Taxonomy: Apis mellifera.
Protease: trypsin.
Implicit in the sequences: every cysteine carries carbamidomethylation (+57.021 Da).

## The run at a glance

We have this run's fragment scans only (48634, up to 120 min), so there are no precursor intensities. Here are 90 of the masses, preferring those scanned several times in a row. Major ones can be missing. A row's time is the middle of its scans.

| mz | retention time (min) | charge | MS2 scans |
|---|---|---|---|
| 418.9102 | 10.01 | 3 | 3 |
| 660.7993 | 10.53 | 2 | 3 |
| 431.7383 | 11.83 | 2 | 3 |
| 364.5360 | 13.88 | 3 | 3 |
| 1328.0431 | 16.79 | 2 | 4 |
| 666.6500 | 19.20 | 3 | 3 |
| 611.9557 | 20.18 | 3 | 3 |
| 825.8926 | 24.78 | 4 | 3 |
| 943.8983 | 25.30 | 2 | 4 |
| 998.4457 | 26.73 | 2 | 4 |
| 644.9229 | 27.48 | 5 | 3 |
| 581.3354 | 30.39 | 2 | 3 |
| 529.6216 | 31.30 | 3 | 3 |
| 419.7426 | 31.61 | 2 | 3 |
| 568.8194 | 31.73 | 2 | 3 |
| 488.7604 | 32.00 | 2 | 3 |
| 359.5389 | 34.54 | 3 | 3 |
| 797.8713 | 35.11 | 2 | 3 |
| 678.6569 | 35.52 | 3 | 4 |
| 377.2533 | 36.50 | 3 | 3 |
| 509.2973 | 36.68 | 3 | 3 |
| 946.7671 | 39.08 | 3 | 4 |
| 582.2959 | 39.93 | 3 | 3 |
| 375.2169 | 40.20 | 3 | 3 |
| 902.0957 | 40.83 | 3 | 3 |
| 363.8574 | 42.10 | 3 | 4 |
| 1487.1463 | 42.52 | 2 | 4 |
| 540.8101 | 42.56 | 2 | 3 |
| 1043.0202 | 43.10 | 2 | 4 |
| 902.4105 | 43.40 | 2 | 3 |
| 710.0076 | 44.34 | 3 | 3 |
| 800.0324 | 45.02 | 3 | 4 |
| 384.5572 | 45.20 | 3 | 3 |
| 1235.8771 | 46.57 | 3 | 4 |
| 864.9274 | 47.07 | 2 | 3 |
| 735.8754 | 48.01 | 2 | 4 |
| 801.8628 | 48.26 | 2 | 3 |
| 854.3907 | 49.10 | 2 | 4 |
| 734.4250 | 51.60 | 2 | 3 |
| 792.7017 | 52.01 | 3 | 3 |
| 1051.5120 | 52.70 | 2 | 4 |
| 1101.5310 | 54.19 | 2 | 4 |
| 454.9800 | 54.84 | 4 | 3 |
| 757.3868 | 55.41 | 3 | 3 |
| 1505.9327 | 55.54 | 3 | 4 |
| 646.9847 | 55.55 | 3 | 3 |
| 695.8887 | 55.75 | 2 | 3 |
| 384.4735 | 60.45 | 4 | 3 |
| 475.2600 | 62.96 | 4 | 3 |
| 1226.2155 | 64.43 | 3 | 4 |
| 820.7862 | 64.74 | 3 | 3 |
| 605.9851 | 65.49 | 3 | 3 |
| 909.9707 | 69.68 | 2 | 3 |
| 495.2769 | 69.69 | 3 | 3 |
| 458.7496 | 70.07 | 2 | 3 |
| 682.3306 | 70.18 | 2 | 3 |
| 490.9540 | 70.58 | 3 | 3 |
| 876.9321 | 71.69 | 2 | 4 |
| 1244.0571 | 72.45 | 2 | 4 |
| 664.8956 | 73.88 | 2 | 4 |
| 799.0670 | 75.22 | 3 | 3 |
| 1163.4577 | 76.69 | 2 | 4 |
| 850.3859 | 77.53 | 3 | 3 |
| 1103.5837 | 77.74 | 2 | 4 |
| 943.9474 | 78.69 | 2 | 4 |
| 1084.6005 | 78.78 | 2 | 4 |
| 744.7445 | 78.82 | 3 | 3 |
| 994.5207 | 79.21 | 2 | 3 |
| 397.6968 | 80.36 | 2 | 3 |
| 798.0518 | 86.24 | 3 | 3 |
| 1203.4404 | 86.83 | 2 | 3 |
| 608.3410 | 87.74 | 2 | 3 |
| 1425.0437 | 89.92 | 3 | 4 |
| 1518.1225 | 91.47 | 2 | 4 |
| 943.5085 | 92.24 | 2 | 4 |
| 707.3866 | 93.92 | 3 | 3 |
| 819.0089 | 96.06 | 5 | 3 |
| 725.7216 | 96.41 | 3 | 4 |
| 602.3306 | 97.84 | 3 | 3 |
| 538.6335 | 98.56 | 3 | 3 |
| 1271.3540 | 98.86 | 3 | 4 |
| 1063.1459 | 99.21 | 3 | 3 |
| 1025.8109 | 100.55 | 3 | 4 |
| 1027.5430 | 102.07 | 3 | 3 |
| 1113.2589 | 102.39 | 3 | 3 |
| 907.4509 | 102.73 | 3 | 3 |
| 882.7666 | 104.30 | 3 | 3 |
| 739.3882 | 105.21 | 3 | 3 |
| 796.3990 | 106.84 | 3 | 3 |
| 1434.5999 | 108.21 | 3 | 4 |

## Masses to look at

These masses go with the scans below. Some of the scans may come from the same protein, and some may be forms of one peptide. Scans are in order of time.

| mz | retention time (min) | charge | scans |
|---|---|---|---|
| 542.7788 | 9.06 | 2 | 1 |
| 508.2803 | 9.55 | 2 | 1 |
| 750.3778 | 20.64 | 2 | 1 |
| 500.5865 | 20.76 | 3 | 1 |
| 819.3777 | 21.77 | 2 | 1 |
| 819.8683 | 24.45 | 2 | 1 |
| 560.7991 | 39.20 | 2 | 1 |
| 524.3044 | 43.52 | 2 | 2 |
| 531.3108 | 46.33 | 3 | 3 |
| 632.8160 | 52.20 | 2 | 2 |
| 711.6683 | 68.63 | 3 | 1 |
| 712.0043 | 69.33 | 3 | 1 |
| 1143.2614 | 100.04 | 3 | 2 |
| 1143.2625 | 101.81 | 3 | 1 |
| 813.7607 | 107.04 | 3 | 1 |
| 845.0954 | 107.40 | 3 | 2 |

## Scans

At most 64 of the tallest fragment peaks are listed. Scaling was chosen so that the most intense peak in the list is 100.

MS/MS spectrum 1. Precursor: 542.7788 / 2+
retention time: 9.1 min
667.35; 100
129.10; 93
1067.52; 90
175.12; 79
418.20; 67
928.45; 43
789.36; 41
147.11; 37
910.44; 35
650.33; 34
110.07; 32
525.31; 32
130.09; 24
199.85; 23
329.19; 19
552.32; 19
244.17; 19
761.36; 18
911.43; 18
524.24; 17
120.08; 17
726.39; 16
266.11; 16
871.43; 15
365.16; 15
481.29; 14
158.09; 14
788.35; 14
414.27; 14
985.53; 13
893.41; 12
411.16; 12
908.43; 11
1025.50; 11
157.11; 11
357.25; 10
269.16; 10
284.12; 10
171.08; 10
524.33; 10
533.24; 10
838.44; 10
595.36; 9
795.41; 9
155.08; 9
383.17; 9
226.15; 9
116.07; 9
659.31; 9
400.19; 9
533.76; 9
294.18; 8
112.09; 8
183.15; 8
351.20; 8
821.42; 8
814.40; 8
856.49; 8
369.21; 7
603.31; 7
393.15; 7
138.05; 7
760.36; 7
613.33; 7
Peptide call: RGGPLADQDR
P(correct): 0.99
Close rivals: none
Interpreted peaks: 667.35 (b7), 175.12 (y1), 418.20 (y3), 928.45 (y9), 910.44 (b9), 650.33 (b7-NH3), 552.32 (b6), 911.43 (y9-NH3), 871.43 (y8), 481.29 (b5), 158.09 (y1-NH3), 893.41 (b9-NH3), 157.11 (y1-H2O), 524.33 (a6), 533.24 (y4), 795.41 (b8), 400.19 (y3-H2O), 112.09 (Imm-R-NH3), 814.40 (y7)

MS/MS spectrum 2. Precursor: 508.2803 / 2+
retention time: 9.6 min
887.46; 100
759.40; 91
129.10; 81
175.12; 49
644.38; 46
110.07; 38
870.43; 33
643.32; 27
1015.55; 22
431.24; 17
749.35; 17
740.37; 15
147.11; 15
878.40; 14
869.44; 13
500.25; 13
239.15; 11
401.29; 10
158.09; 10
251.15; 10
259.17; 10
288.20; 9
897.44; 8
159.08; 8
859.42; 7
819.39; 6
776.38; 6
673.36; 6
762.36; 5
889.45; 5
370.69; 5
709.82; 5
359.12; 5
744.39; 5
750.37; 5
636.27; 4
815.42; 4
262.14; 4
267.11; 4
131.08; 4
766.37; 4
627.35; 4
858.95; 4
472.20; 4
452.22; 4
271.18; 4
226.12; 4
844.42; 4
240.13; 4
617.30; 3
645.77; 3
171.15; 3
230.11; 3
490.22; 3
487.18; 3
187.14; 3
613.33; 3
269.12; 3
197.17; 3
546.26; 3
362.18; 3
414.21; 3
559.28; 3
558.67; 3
Peptide call: KQDNEIIR
P(correct): 0.99
Close rivals: none
Interpreted peaks: 887.46 (y7), 759.40 (y6), 175.12 (y1), 870.43 (y7-NH3), 1015.55 (p), 869.44 (y7-H2O), 239.15 (b2-H2O), 401.29 (y3), 158.09 (y1-NH3), 288.20 (y2), 359.12 (internal DNE), 627.35 (y5-NH3), 271.18 (y2-NH3), 240.13 (b2-NH3), 487.18 (internal QDNE)

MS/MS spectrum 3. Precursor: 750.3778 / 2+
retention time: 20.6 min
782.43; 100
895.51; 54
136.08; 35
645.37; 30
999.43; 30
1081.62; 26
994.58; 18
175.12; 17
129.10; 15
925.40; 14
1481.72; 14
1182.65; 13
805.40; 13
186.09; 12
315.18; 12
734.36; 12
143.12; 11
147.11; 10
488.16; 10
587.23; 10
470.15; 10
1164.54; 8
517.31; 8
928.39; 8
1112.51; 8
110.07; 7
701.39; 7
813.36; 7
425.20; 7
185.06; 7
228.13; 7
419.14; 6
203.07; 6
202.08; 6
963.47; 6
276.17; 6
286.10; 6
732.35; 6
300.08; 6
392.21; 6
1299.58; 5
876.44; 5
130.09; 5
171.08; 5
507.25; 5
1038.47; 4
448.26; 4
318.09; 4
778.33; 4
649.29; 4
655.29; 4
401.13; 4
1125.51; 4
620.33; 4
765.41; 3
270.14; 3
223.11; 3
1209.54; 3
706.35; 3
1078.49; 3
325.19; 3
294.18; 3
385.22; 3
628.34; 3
Peptide call: DSDTSVIHQQLTR
P(correct): 0.99
Close rivals: none
Interpreted peaks: 782.43 (y6), 895.51 (y7), 645.37 (y5), 1081.62 (y9), 994.58 (y8), 175.12 (y1), 1182.65 (y10), 488.16 (b5-H2O), 587.23 (b6-H2O), 517.31 (y4), 110.07 (Imm-H), 185.06 (b2-H2O), 419.14 (b4), 203.07 (b2), 276.17 (y2), 300.08 (b3-H2O), 448.26 (y7++), 318.09 (b3), 401.13 (b4-H2O), 765.41 (y6-NH3), 628.34 (y5-NH3)

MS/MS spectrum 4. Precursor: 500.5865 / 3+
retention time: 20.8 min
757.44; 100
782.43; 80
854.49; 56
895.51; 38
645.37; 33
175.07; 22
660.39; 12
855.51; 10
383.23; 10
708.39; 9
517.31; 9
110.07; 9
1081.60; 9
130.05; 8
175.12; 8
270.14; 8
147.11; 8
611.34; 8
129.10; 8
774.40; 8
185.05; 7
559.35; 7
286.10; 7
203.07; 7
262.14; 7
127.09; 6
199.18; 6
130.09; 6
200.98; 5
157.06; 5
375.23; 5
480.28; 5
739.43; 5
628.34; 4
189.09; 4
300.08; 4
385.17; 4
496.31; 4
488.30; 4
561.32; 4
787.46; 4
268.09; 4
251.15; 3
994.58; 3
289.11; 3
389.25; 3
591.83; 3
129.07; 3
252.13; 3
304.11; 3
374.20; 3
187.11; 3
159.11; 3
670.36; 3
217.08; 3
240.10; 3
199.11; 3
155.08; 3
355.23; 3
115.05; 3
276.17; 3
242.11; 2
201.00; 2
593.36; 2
The same neutral mass as scan 3, at another charge and at about the same time. Recurring here: scan 3's y1, y2, y4, y5, y6, y7, y8 and y9.
Peptide call: DSDTSVIHQQLTR
P(correct): 0.99
Close rivals: none
Interpreted peaks: 782.43 (y6), 895.51 (y7), 645.37 (y5), 175.07 (a2), 517.31 (y4), 110.07 (Imm-H), 1081.60 (y9), 175.12 (y1), 185.05 (b2-H2O), 286.10 (internal SDT-H2O), 203.07 (b2), 628.34 (y5-NH3), 300.08 (b3-H2O), 994.58 (y8), 389.25 (y3), 591.83 (y10++), 304.11 (internal SDT), 276.17 (y2)
Probable second peptide in the scan: SGPPTALLDK (2+, m/z 499.78): 147.11 (y1), 242.11 (b3), 262.14 (y2), 488.30 (y4), 559.35 (y5), 660.39 (y6), 757.44 (y7)

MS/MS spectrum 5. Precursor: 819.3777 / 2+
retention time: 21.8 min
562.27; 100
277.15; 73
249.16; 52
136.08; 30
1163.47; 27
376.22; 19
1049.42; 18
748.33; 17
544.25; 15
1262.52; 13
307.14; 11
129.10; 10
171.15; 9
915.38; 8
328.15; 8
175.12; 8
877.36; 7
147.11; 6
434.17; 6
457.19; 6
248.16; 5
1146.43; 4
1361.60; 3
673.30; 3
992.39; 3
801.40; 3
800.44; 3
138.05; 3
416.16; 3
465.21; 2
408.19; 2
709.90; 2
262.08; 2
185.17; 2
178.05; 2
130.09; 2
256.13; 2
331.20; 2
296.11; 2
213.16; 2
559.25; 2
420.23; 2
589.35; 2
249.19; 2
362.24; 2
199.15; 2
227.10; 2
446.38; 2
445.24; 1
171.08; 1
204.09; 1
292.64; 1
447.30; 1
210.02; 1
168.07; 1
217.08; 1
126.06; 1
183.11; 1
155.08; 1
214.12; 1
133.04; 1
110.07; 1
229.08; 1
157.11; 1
Peptide call: YLVVNGDEGEPGTCK
P(correct): 0.99
Close rivals: none
Interpreted peaks: 562.27 (y5), 277.15 (b2), 249.16 (a2), 136.08 (Imm-Y), 1163.47 (y11), 376.22 (b3), 1049.42 (y10), 748.33 (y7), 544.25 (y5-H2O), 1262.52 (y12), 307.14 (y2), 129.10 (y1-H2O), 171.15 (internal VV-CO), 877.36 (y8), 147.11 (y1), 1146.43 (y11-NH3), 1361.60 (y13), 673.30 (y6-H2O), 992.39 (y9), 416.16 (internal PGTC), 465.21 (y4), 408.19 (y3), 262.08 (internal TC), 185.17 (internal LV-CO), 130.09 (y1-NH3), 256.13 (internal PGT), 213.16 (internal LV), 199.15 (internal VV), 227.10 (internal EP), 155.08 (internal PG), 214.12 (internal VN), 133.04 (Imm-C(cam))

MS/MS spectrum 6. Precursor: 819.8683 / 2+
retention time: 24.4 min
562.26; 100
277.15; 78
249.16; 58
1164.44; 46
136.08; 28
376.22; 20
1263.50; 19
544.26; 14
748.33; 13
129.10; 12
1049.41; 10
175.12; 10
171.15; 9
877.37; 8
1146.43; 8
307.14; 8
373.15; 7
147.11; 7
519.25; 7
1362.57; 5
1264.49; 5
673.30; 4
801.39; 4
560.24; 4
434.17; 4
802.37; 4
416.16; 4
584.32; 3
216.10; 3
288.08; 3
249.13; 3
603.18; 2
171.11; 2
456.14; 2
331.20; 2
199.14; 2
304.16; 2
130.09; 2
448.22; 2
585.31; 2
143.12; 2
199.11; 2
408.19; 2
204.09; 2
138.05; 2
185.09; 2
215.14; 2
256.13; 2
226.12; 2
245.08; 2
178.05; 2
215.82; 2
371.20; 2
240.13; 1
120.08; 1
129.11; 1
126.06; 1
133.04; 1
Against scan 5, the neutral mass is about 0.98 Da heavier. Shared peaks include scan 5's b3, y1, y2, y3, y5, y7, y8 and y10. Moved by the same mass: scan 5's y11 to 1164.44, y12 to 1263.50, y13 to 1362.57.
Peptide call: YLVVN(deam)GDEGEPGTCK
P(correct): 0.99
Close rivals: none
Interpreted peaks: 562.26 (y5), 277.15 (b2), 249.16 (a2), 1164.44 (y11), 136.08 (Imm-Y), 376.22 (b3), 1263.50 (y12), 544.26 (y5-H2O), 748.33 (y7), 129.10 (y1-H2O), 1049.41 (y10), 171.15 (internal VV-CO), 877.37 (y8), 1146.43 (y11-H2O), 307.14 (y2), 147.11 (y1), 1362.57 (y13), 673.30 (y6-H2O), 416.16 (internal PGTC), 288.08 (internal N(deam)GD), 199.14 (internal VV), 130.09 (y1-NH3), 408.19 (y3), 256.13 (internal PGT), 133.04 (Imm-C(cam))

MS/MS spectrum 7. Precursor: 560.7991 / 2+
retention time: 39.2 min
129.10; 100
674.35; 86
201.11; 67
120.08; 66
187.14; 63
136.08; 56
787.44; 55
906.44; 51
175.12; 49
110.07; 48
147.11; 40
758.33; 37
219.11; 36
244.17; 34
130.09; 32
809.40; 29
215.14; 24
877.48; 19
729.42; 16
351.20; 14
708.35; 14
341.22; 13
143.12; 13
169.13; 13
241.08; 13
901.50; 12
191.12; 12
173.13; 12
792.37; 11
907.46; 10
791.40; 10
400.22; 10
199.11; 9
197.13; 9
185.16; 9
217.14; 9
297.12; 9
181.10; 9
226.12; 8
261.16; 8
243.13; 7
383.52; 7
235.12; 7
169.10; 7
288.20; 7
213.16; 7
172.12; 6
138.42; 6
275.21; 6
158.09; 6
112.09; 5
Peptide call: TIPTELDGFK
P(correct): 0.85
Close rivals: none
Interpreted peaks: 129.10 (y1-H2O), 120.08 (Imm-F), 187.14 (a2), 906.44 (y8), 147.11 (y1), 130.09 (y1-NH3), 809.40 (y7), 215.14 (b2), 351.20 (y3), 708.35 (y6), 792.37 (y7-NH3), 791.40 (y7-H2O), 197.13 (b2-H2O)

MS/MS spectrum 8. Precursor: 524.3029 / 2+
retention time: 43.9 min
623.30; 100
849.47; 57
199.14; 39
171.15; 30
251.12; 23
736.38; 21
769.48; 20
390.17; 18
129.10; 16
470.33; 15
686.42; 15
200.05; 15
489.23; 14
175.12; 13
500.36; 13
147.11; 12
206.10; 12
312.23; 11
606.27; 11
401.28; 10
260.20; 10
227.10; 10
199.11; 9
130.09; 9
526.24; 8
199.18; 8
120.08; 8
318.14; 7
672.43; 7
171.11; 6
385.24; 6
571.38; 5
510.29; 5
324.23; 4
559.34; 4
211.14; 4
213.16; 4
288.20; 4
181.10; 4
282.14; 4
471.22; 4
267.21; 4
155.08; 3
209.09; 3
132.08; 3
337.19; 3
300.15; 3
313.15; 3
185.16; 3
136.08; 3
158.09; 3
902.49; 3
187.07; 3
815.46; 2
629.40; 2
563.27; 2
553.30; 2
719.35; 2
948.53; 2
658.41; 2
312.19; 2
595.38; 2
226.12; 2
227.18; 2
Peptide call: VVIIPGYMR
P(correct): 0.95
Close rivals: none
Interpreted peaks: 623.30 (y5), 849.47 (y7), 199.14 (b2), 171.15 (a2), 736.38 (y6), 175.12 (y1), 312.23 (b3), 606.27 (y5-NH3), 526.24 (y4), 318.14 (internal PGY), 324.23 (internal IIP), 211.14 (internal IP), 213.16 (internal VI), 155.08 (internal PG), 185.16 (internal VI-CO), 136.08 (Imm-Y), 158.09 (y1-NH3), 719.35 (y6-NH3), 948.53 (y8), 227.18 (internal II)

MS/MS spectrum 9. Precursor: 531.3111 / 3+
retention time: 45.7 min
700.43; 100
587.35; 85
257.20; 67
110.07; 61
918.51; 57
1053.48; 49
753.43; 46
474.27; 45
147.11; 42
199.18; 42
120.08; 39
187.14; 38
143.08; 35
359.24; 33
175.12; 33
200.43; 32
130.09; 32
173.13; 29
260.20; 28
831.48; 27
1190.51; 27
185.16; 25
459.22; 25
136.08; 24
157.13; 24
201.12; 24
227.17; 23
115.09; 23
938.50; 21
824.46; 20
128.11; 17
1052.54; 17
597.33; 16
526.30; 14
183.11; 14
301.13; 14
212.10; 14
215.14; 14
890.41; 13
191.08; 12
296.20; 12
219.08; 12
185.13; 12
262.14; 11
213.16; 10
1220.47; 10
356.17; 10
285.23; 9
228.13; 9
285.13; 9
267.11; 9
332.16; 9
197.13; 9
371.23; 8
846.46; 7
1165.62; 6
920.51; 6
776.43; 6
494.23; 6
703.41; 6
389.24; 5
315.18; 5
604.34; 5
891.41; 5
Peptide call: VTILINNAGVAHELK
P(correct): 0.99
Close rivals: none
Interpreted peaks: 110.07 (Imm-H), 753.43 (y7), 147.11 (y1), 130.09 (y1-NH3), 173.13 (a2), 260.20 (y2), 201.12 (b2), 938.50 (y9), 824.46 (y8), 1052.54 (y10), 597.33 (y5), 526.30 (y4), 183.11 (b2-H2O), 296.20 (b3-H2O), 228.13 (internal AGV), 371.23 (y3-H2O), 1165.62 (y11), 920.51 (y9-H2O), 389.24 (y3)
Probable second peptide in the scan: AASMLIDAIR (2+, m/z 530.80): 143.08 (b2), 175.12 (y1), 359.24 (y3), 474.27 (y4), 587.35 (y5), 700.43 (y6), 918.51 (y8)

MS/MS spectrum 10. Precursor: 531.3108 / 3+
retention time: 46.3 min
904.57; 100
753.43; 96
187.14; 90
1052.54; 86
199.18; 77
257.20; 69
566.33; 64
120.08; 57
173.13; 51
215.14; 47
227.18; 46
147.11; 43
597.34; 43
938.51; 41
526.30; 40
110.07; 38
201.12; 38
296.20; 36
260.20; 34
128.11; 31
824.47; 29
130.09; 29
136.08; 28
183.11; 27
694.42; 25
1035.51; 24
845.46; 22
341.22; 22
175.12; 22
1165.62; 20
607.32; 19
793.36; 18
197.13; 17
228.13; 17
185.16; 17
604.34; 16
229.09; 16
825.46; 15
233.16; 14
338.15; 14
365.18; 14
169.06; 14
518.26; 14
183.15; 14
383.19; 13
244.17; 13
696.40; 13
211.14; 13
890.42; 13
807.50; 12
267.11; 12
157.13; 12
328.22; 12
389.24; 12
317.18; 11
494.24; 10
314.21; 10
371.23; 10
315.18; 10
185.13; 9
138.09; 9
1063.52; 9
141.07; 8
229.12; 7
Same precursor as scan 9. Shared peaks include that scan's y3, y4, y5, y7, y8, y9, y10 and y11.
Peptide call: VTILINNAGVAHELK
P(correct): 0.99
Close rivals: none
Interpreted peaks: 753.43 (y7), 187.14 (internal TI-CO), 1052.54 (y10), 199.18 (internal IL-CO), 173.13 (a2), 215.14 (internal TI), 227.18 (internal IL), 147.11 (y1), 597.34 (y5), 938.51 (y9), 526.30 (y4), 110.07 (Imm-H), 201.12 (b2), 296.20 (b3-H2O), 260.20 (y2), 824.47 (y8), 130.09 (y1-NH3), 183.11 (b2-H2O), 1035.51 (y10-NH3), 341.22 (internal LIN), 1165.62 (y11), 197.13 (internal TI-H2O), 228.13 (internal IN), 229.09 (internal NN), 338.15 (internal AHE), 518.26 (y10-NH3++), 696.40 (y6), 267.11 (internal HE), 328.22 (internal TIL), 389.24 (y3), 314.21 (b3), 371.23 (y3-H2O)

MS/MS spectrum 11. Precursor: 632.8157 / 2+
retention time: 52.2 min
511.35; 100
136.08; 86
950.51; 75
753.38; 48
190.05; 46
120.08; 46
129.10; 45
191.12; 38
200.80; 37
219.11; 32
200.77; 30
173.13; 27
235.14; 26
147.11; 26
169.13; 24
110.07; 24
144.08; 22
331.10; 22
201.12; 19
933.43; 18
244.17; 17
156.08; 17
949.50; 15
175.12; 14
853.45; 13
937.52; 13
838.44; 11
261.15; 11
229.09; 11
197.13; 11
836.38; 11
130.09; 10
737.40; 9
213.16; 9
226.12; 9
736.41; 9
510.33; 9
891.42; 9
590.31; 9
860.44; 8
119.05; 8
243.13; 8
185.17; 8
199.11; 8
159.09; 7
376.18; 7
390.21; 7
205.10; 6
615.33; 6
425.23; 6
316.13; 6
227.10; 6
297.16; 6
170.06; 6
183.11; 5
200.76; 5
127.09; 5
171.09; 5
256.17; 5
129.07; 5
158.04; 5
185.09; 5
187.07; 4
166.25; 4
Peptide call: AFLPSMLEDNK
P(correct): 0.99
Close rivals: none
Interpreted peaks: 120.08 (Imm-F), 129.10 (y1-H2O), 191.12 (a2), 219.11 (b2), 147.11 (y1), 933.43 (y8), 261.15 (y2), 836.38 (y7), 130.09 (y1-NH3), 376.18 (y3)

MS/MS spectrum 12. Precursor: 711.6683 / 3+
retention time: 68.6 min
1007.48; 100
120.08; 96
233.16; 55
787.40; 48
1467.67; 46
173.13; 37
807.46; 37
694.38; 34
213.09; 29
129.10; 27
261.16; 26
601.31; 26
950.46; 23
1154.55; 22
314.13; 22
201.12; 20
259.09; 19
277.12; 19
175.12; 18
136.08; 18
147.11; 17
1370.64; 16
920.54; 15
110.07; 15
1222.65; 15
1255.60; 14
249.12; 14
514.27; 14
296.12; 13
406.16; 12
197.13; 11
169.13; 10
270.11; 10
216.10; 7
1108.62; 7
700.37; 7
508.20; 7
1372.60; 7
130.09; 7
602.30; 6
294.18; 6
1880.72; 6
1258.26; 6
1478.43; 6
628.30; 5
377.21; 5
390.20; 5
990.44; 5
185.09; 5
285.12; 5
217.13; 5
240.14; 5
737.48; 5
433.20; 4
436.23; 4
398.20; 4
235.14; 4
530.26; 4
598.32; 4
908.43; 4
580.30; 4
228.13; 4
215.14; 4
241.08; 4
Peptide call: LFEEFPDTFGYSVSHTTR
P(correct): 0.99
Close rivals: none
Interpreted peaks: 1007.48 (y9), 120.08 (Imm-F), 233.16 (a2), 787.40 (y7), 1467.67 (y13), 213.09 (internal PD), 261.16 (b2), 601.31 (y5), 950.46 (y8), 1154.55 (y10), 314.13 (internal PDT), 259.09 (internal EE), 277.12 (internal FE), 175.12 (y1), 136.08 (Imm-Y), 1370.64 (y12), 110.07 (Imm-H), 1255.60 (y11), 249.12 (y4-NH3++), 514.27 (y4), 296.12 (internal PDT-H2O), 406.16 (internal FEE), 700.37 (y6), 628.30 (y11++), 377.21 (y3), 390.20 (b3), 185.09 (internal PD-CO), 241.08 (internal EE-H2O)

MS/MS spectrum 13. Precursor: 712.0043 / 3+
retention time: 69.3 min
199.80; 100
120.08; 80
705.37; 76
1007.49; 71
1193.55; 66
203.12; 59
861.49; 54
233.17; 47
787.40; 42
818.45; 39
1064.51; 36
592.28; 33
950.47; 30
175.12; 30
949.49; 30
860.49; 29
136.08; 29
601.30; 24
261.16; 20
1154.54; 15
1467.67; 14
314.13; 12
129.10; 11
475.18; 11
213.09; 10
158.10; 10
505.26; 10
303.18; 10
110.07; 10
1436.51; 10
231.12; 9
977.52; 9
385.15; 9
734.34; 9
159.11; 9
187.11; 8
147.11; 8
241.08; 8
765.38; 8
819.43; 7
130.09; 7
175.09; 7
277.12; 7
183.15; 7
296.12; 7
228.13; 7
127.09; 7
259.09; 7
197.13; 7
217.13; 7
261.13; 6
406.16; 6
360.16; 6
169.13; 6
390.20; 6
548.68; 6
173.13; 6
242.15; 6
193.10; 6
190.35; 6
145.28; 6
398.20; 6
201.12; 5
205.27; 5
Peptide call: LFEEFPDTFGYSVSHTTR picked at isotope +1
P(correct): 0.99
Close rivals: none
Interpreted peaks: 120.08 (Imm-F), 1007.49 (y9), 233.17 (a2), 787.40 (y7), 950.47 (y8), 175.12 (y1), 136.08 (Imm-Y), 601.30 (y5), 261.16 (b2), 1154.54 (y10), 1467.67 (y13), 314.13 (internal PDT), 110.07 (Imm-H), 734.34 (y13++), 296.12 (internal PDT-H2O), 390.20 (b3)

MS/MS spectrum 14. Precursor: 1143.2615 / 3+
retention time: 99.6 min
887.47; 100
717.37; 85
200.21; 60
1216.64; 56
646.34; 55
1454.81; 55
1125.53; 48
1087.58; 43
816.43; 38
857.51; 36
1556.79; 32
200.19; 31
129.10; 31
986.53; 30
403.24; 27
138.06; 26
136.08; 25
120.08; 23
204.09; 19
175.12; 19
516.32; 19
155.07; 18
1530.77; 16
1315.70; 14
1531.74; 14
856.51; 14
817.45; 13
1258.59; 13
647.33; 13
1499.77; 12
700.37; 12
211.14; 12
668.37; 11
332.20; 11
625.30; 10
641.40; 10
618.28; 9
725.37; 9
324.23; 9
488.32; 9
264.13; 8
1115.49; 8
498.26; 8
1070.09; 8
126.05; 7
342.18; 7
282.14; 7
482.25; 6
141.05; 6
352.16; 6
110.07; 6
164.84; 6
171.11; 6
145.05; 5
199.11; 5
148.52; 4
Peptide call: LKPPFPADVGLFGCPTTVTNVETVAVAPTICR
P(correct): 0.90
Close rivals: none
Interpreted peaks: 887.47 (y8), 717.37 (y6), 1216.64 (y11), 646.34 (y5), 1087.58 (y10), 816.43 (y7), 986.53 (y9), 120.08 (Imm-F), 175.12 (y1), 1530.77 (y14), 1315.70 (y12), 1499.77 (b14), 332.20 (b6-NH3++), 625.30 (internal PPFPAD), 342.18 (internal PPF), 171.11 (internal GL), 199.11 (internal PT)

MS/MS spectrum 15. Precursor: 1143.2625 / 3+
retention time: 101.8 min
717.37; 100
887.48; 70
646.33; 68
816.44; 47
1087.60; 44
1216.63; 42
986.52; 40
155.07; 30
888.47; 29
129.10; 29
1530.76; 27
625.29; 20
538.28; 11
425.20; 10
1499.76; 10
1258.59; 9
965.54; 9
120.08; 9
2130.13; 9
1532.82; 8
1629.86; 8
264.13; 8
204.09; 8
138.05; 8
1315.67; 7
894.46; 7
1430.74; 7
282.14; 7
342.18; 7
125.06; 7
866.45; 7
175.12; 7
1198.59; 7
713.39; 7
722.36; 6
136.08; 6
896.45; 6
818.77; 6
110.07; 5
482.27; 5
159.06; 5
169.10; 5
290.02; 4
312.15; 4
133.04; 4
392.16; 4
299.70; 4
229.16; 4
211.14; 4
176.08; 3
Same precursor as scan 14, but 2 min later. Shared peaks include scan 14's b14, y1, y5, y6, y7, y8, y10 and y11.
Peptide call: LKPPFPADVGLFGCPTTVTNVETVAVAPTICR
P(correct): 0.90
Close rivals: none
Interpreted peaks: 717.37 (y6), 887.48 (y8), 646.33 (y5), 816.44 (y7), 1087.60 (y10), 1216.63 (y11), 625.29 (internal PPFPAD), 1499.76 (b14), 965.54 (b9), 120.08 (Imm-F), 1629.86 (y15), 342.18 (internal PPF), 175.12 (y1), 169.10 (internal PA), 133.04 (Imm-C(cam))

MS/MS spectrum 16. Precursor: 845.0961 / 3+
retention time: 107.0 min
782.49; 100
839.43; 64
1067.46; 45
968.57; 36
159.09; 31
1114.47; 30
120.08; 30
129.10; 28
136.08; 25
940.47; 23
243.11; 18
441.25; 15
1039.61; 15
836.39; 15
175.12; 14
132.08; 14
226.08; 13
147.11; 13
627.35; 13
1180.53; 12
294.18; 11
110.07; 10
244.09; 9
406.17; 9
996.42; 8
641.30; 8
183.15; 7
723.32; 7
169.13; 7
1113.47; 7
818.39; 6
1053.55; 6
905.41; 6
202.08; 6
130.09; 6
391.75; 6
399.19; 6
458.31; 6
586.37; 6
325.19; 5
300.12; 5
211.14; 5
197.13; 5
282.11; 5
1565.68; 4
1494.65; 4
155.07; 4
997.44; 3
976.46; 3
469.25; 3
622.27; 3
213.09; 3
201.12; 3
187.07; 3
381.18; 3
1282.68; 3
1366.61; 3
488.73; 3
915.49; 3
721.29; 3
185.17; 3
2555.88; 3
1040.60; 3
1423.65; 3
Peptide call: (pyro)-QIEMHTICALADGAAWPVQGLIR
P(correct): 0.99
Close rivals: none
Interpreted peaks: 782.49 (y7), 839.43 (p-NH3+++), 1067.46 (b9), 968.57 (y8), 159.09 (Imm-W), 1039.61 (y9), 836.39 (b7), 175.12 (y1), 1180.53 (b10), 110.07 (Imm-H), 244.09 (internal ADG), 996.42 (b8), 723.32 (b6), 818.39 (b7-H2O), 391.75 (y7++), 458.31 (y4), 586.37 (y5), 325.19 (internal PVQ), 197.13 (a2), 1494.65 (b14), 622.27 (b5), 187.07 (internal AD), 1282.68 (y12), 1366.61 (b12), 1423.65 (b13)

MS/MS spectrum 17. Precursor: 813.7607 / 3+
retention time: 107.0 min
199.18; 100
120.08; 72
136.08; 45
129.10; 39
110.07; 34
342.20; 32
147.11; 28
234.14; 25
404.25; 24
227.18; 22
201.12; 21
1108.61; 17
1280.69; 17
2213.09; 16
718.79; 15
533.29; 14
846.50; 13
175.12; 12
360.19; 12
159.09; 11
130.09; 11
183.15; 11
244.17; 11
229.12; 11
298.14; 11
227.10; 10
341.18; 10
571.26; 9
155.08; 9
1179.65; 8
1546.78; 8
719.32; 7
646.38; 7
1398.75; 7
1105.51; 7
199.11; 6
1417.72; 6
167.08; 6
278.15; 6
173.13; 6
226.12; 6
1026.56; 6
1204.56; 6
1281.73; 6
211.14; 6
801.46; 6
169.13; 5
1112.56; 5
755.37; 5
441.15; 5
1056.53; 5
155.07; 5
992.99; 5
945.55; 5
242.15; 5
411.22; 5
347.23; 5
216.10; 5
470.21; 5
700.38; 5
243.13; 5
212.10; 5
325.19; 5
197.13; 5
Peptide call: LIDLSTSYEHTAYVSLLEGLSK
P(correct): 0.99
Close rivals: none
Interpreted peaks: 199.18 (a2), 136.08 (Imm-Y), 129.10 (y1-H2O), 110.07 (Imm-H), 342.20 (b3), 147.11 (y1), 234.14 (y2), 404.25 (y4), 227.18 (b2), 201.12 (internal LS), 1108.61 (y10), 1280.69 (y12), 2213.09 (y20), 533.29 (y5), 846.50 (y8), 130.09 (y1-NH3), 229.12 (internal ID), 1179.65 (y11), 1546.78 (y14), 646.38 (y6), 173.13 (internal LS-CO), 992.99 (y18++), 945.55 (y9), 347.23 (y3), 700.38 (y13-H2O++), 243.13 (internal LE)

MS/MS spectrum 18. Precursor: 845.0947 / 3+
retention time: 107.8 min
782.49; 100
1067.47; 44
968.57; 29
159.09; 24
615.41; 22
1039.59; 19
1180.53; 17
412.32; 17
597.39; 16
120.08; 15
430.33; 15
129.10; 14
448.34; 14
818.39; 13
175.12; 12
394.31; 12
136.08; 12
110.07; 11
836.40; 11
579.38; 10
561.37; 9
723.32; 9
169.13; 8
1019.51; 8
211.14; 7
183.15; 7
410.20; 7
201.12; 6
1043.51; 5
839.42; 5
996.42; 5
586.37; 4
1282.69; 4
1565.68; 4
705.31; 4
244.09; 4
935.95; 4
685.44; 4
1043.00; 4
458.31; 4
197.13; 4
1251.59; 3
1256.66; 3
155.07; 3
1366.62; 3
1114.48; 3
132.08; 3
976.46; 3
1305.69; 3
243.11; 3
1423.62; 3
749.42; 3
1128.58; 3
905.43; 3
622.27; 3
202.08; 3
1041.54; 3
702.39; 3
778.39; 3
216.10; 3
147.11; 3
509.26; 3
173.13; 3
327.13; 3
Same precursor as scan 16. The peaks in common include that scan's b13, y1, y4, y5, y7, y8, y9 and y12.
Peptide call: (pyro)-QIEMHTICALADGAAWPVQGLIR
P(correct): 0.99
Close rivals: none
Interpreted peaks: 782.49 (y7), 1067.47 (b9), 968.57 (y8), 159.09 (Imm-W), 1039.59 (y9), 1180.53 (b10), 818.39 (b7-H2O), 175.12 (y1), 110.07 (Imm-H), 836.40 (b7), 723.32 (b6), 410.20 (b7-NH3++), 839.42 (p-NH3+++), 996.42 (b8), 586.37 (y5), 1282.69 (y12), 1565.68 (b15), 705.31 (b6-H2O), 244.09 (internal ADG), 685.44 (y6), 458.31 (y4), 197.13 (a2), 1251.59 (b11), 1366.62 (b12), 1423.62 (b13), 622.27 (b5)

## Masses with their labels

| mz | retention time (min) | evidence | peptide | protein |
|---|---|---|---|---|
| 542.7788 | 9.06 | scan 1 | RGGPLADQDR | NADH dehydrogenase [ubiquinone] flavoprotein 1, mitochondrial (A0A7M7R2Q7) |
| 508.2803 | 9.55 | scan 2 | KQDNEIIR | Complement component 1 Q subcomponent-binding protein, mitochondrial (A0A7M7R724) |
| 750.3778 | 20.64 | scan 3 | DSDTSVIHQQLTR | Epidermal retinol dehydrogenase 2 isoform X1 (A0A7M7R387) |
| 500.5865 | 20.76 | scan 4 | DSDTSVIHQQLTR | Epidermal retinol dehydrogenase 2 isoform X1 (A0A7M7R387) |
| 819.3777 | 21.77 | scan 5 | YLVVNGDEGEPGTCK | NADH dehydrogenase [ubiquinone] flavoprotein 1, mitochondrial (A0A7M7R2Q7) |
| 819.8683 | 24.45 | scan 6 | YLVVN(deam)GDEGEPGTCK | NADH dehydrogenase [ubiquinone] flavoprotein 1, mitochondrial (A0A7M7R2Q7) |
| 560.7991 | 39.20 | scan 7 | TIPTELDGFK | Complement component 1 Q subcomponent-binding protein, mitochondrial (A0A7M7R724) |
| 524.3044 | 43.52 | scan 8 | VVIIPGYMR | Epidermal retinol dehydrogenase 2 isoform X1 (A0A7M7R387) |
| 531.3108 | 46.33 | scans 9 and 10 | VTILINNAGVAHELK | Epidermal retinol dehydrogenase 2 isoform X1 (A0A7M7R387) |
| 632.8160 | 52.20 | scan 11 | AFLPSMLEDNK | Epidermal retinol dehydrogenase 2 isoform X1 (A0A7M7R387) |
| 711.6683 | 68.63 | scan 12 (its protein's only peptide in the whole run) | LFEEFPDTFGYSVSHTTR | guanylate kinase (A0A7M7L5D1) (rests on one peptide) |
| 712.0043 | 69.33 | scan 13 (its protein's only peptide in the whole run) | LFEEFPDTFGYSVSHTTR picked at isotope +1 | guanylate kinase (A0A7M7L5D1) (rests on one peptide) |
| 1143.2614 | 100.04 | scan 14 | LKPPFPADVGLFGCPTTVTNVETVAVAPTICR | NADH dehydrogenase [ubiquinone] flavoprotein 1, mitochondrial (A0A7M7R2Q7) |
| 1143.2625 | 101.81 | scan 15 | LKPPFPADVGLFGCPTTVTNVETVAVAPTICR | NADH dehydrogenase [ubiquinone] flavoprotein 1, mitochondrial (A0A7M7R2Q7) |
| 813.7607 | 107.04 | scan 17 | LIDLSTSYEHTAYVSLLEGLSK | Complement component 1 Q subcomponent-binding protein, mitochondrial (A0A7M7R724) |
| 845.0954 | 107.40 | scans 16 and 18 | (pyro)-QIEMHTICALADGAAWPVQGLIR | NADH dehydrogenase [ubiquinone] flavoprotein 1, mitochondrial (A0A7M7R2Q7) |

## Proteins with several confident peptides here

- Scans 1, 5, 6, 14, 15, 16 and 18: 4 peptides of NADH dehydrogenase [ubiquinone] flavoprotein 1, mitochondrial (LOC408367, A0A7M7R2Q7). These scans cover residues 51-60, 132-146, 245-276 and 438-460 of its 479 residues.
- Scans 2, 7 and 17: 3 peptides of Complement component 1 Q subcomponent-binding protein, mitochondrial (413762, A0A7M7R724). These scans cover residues 94-103, 116-123 and 241-262 of its 267 residues.
- Scans 3, 4, 8, 9, 10 and 11: 4 peptides of Epidermal retinol dehydrogenase 2 isoform X1 (LOC409260, A0A7M7R387). These scans cover residues 119-133, 159-169, 261-269 and 317-329 of its 338 residues.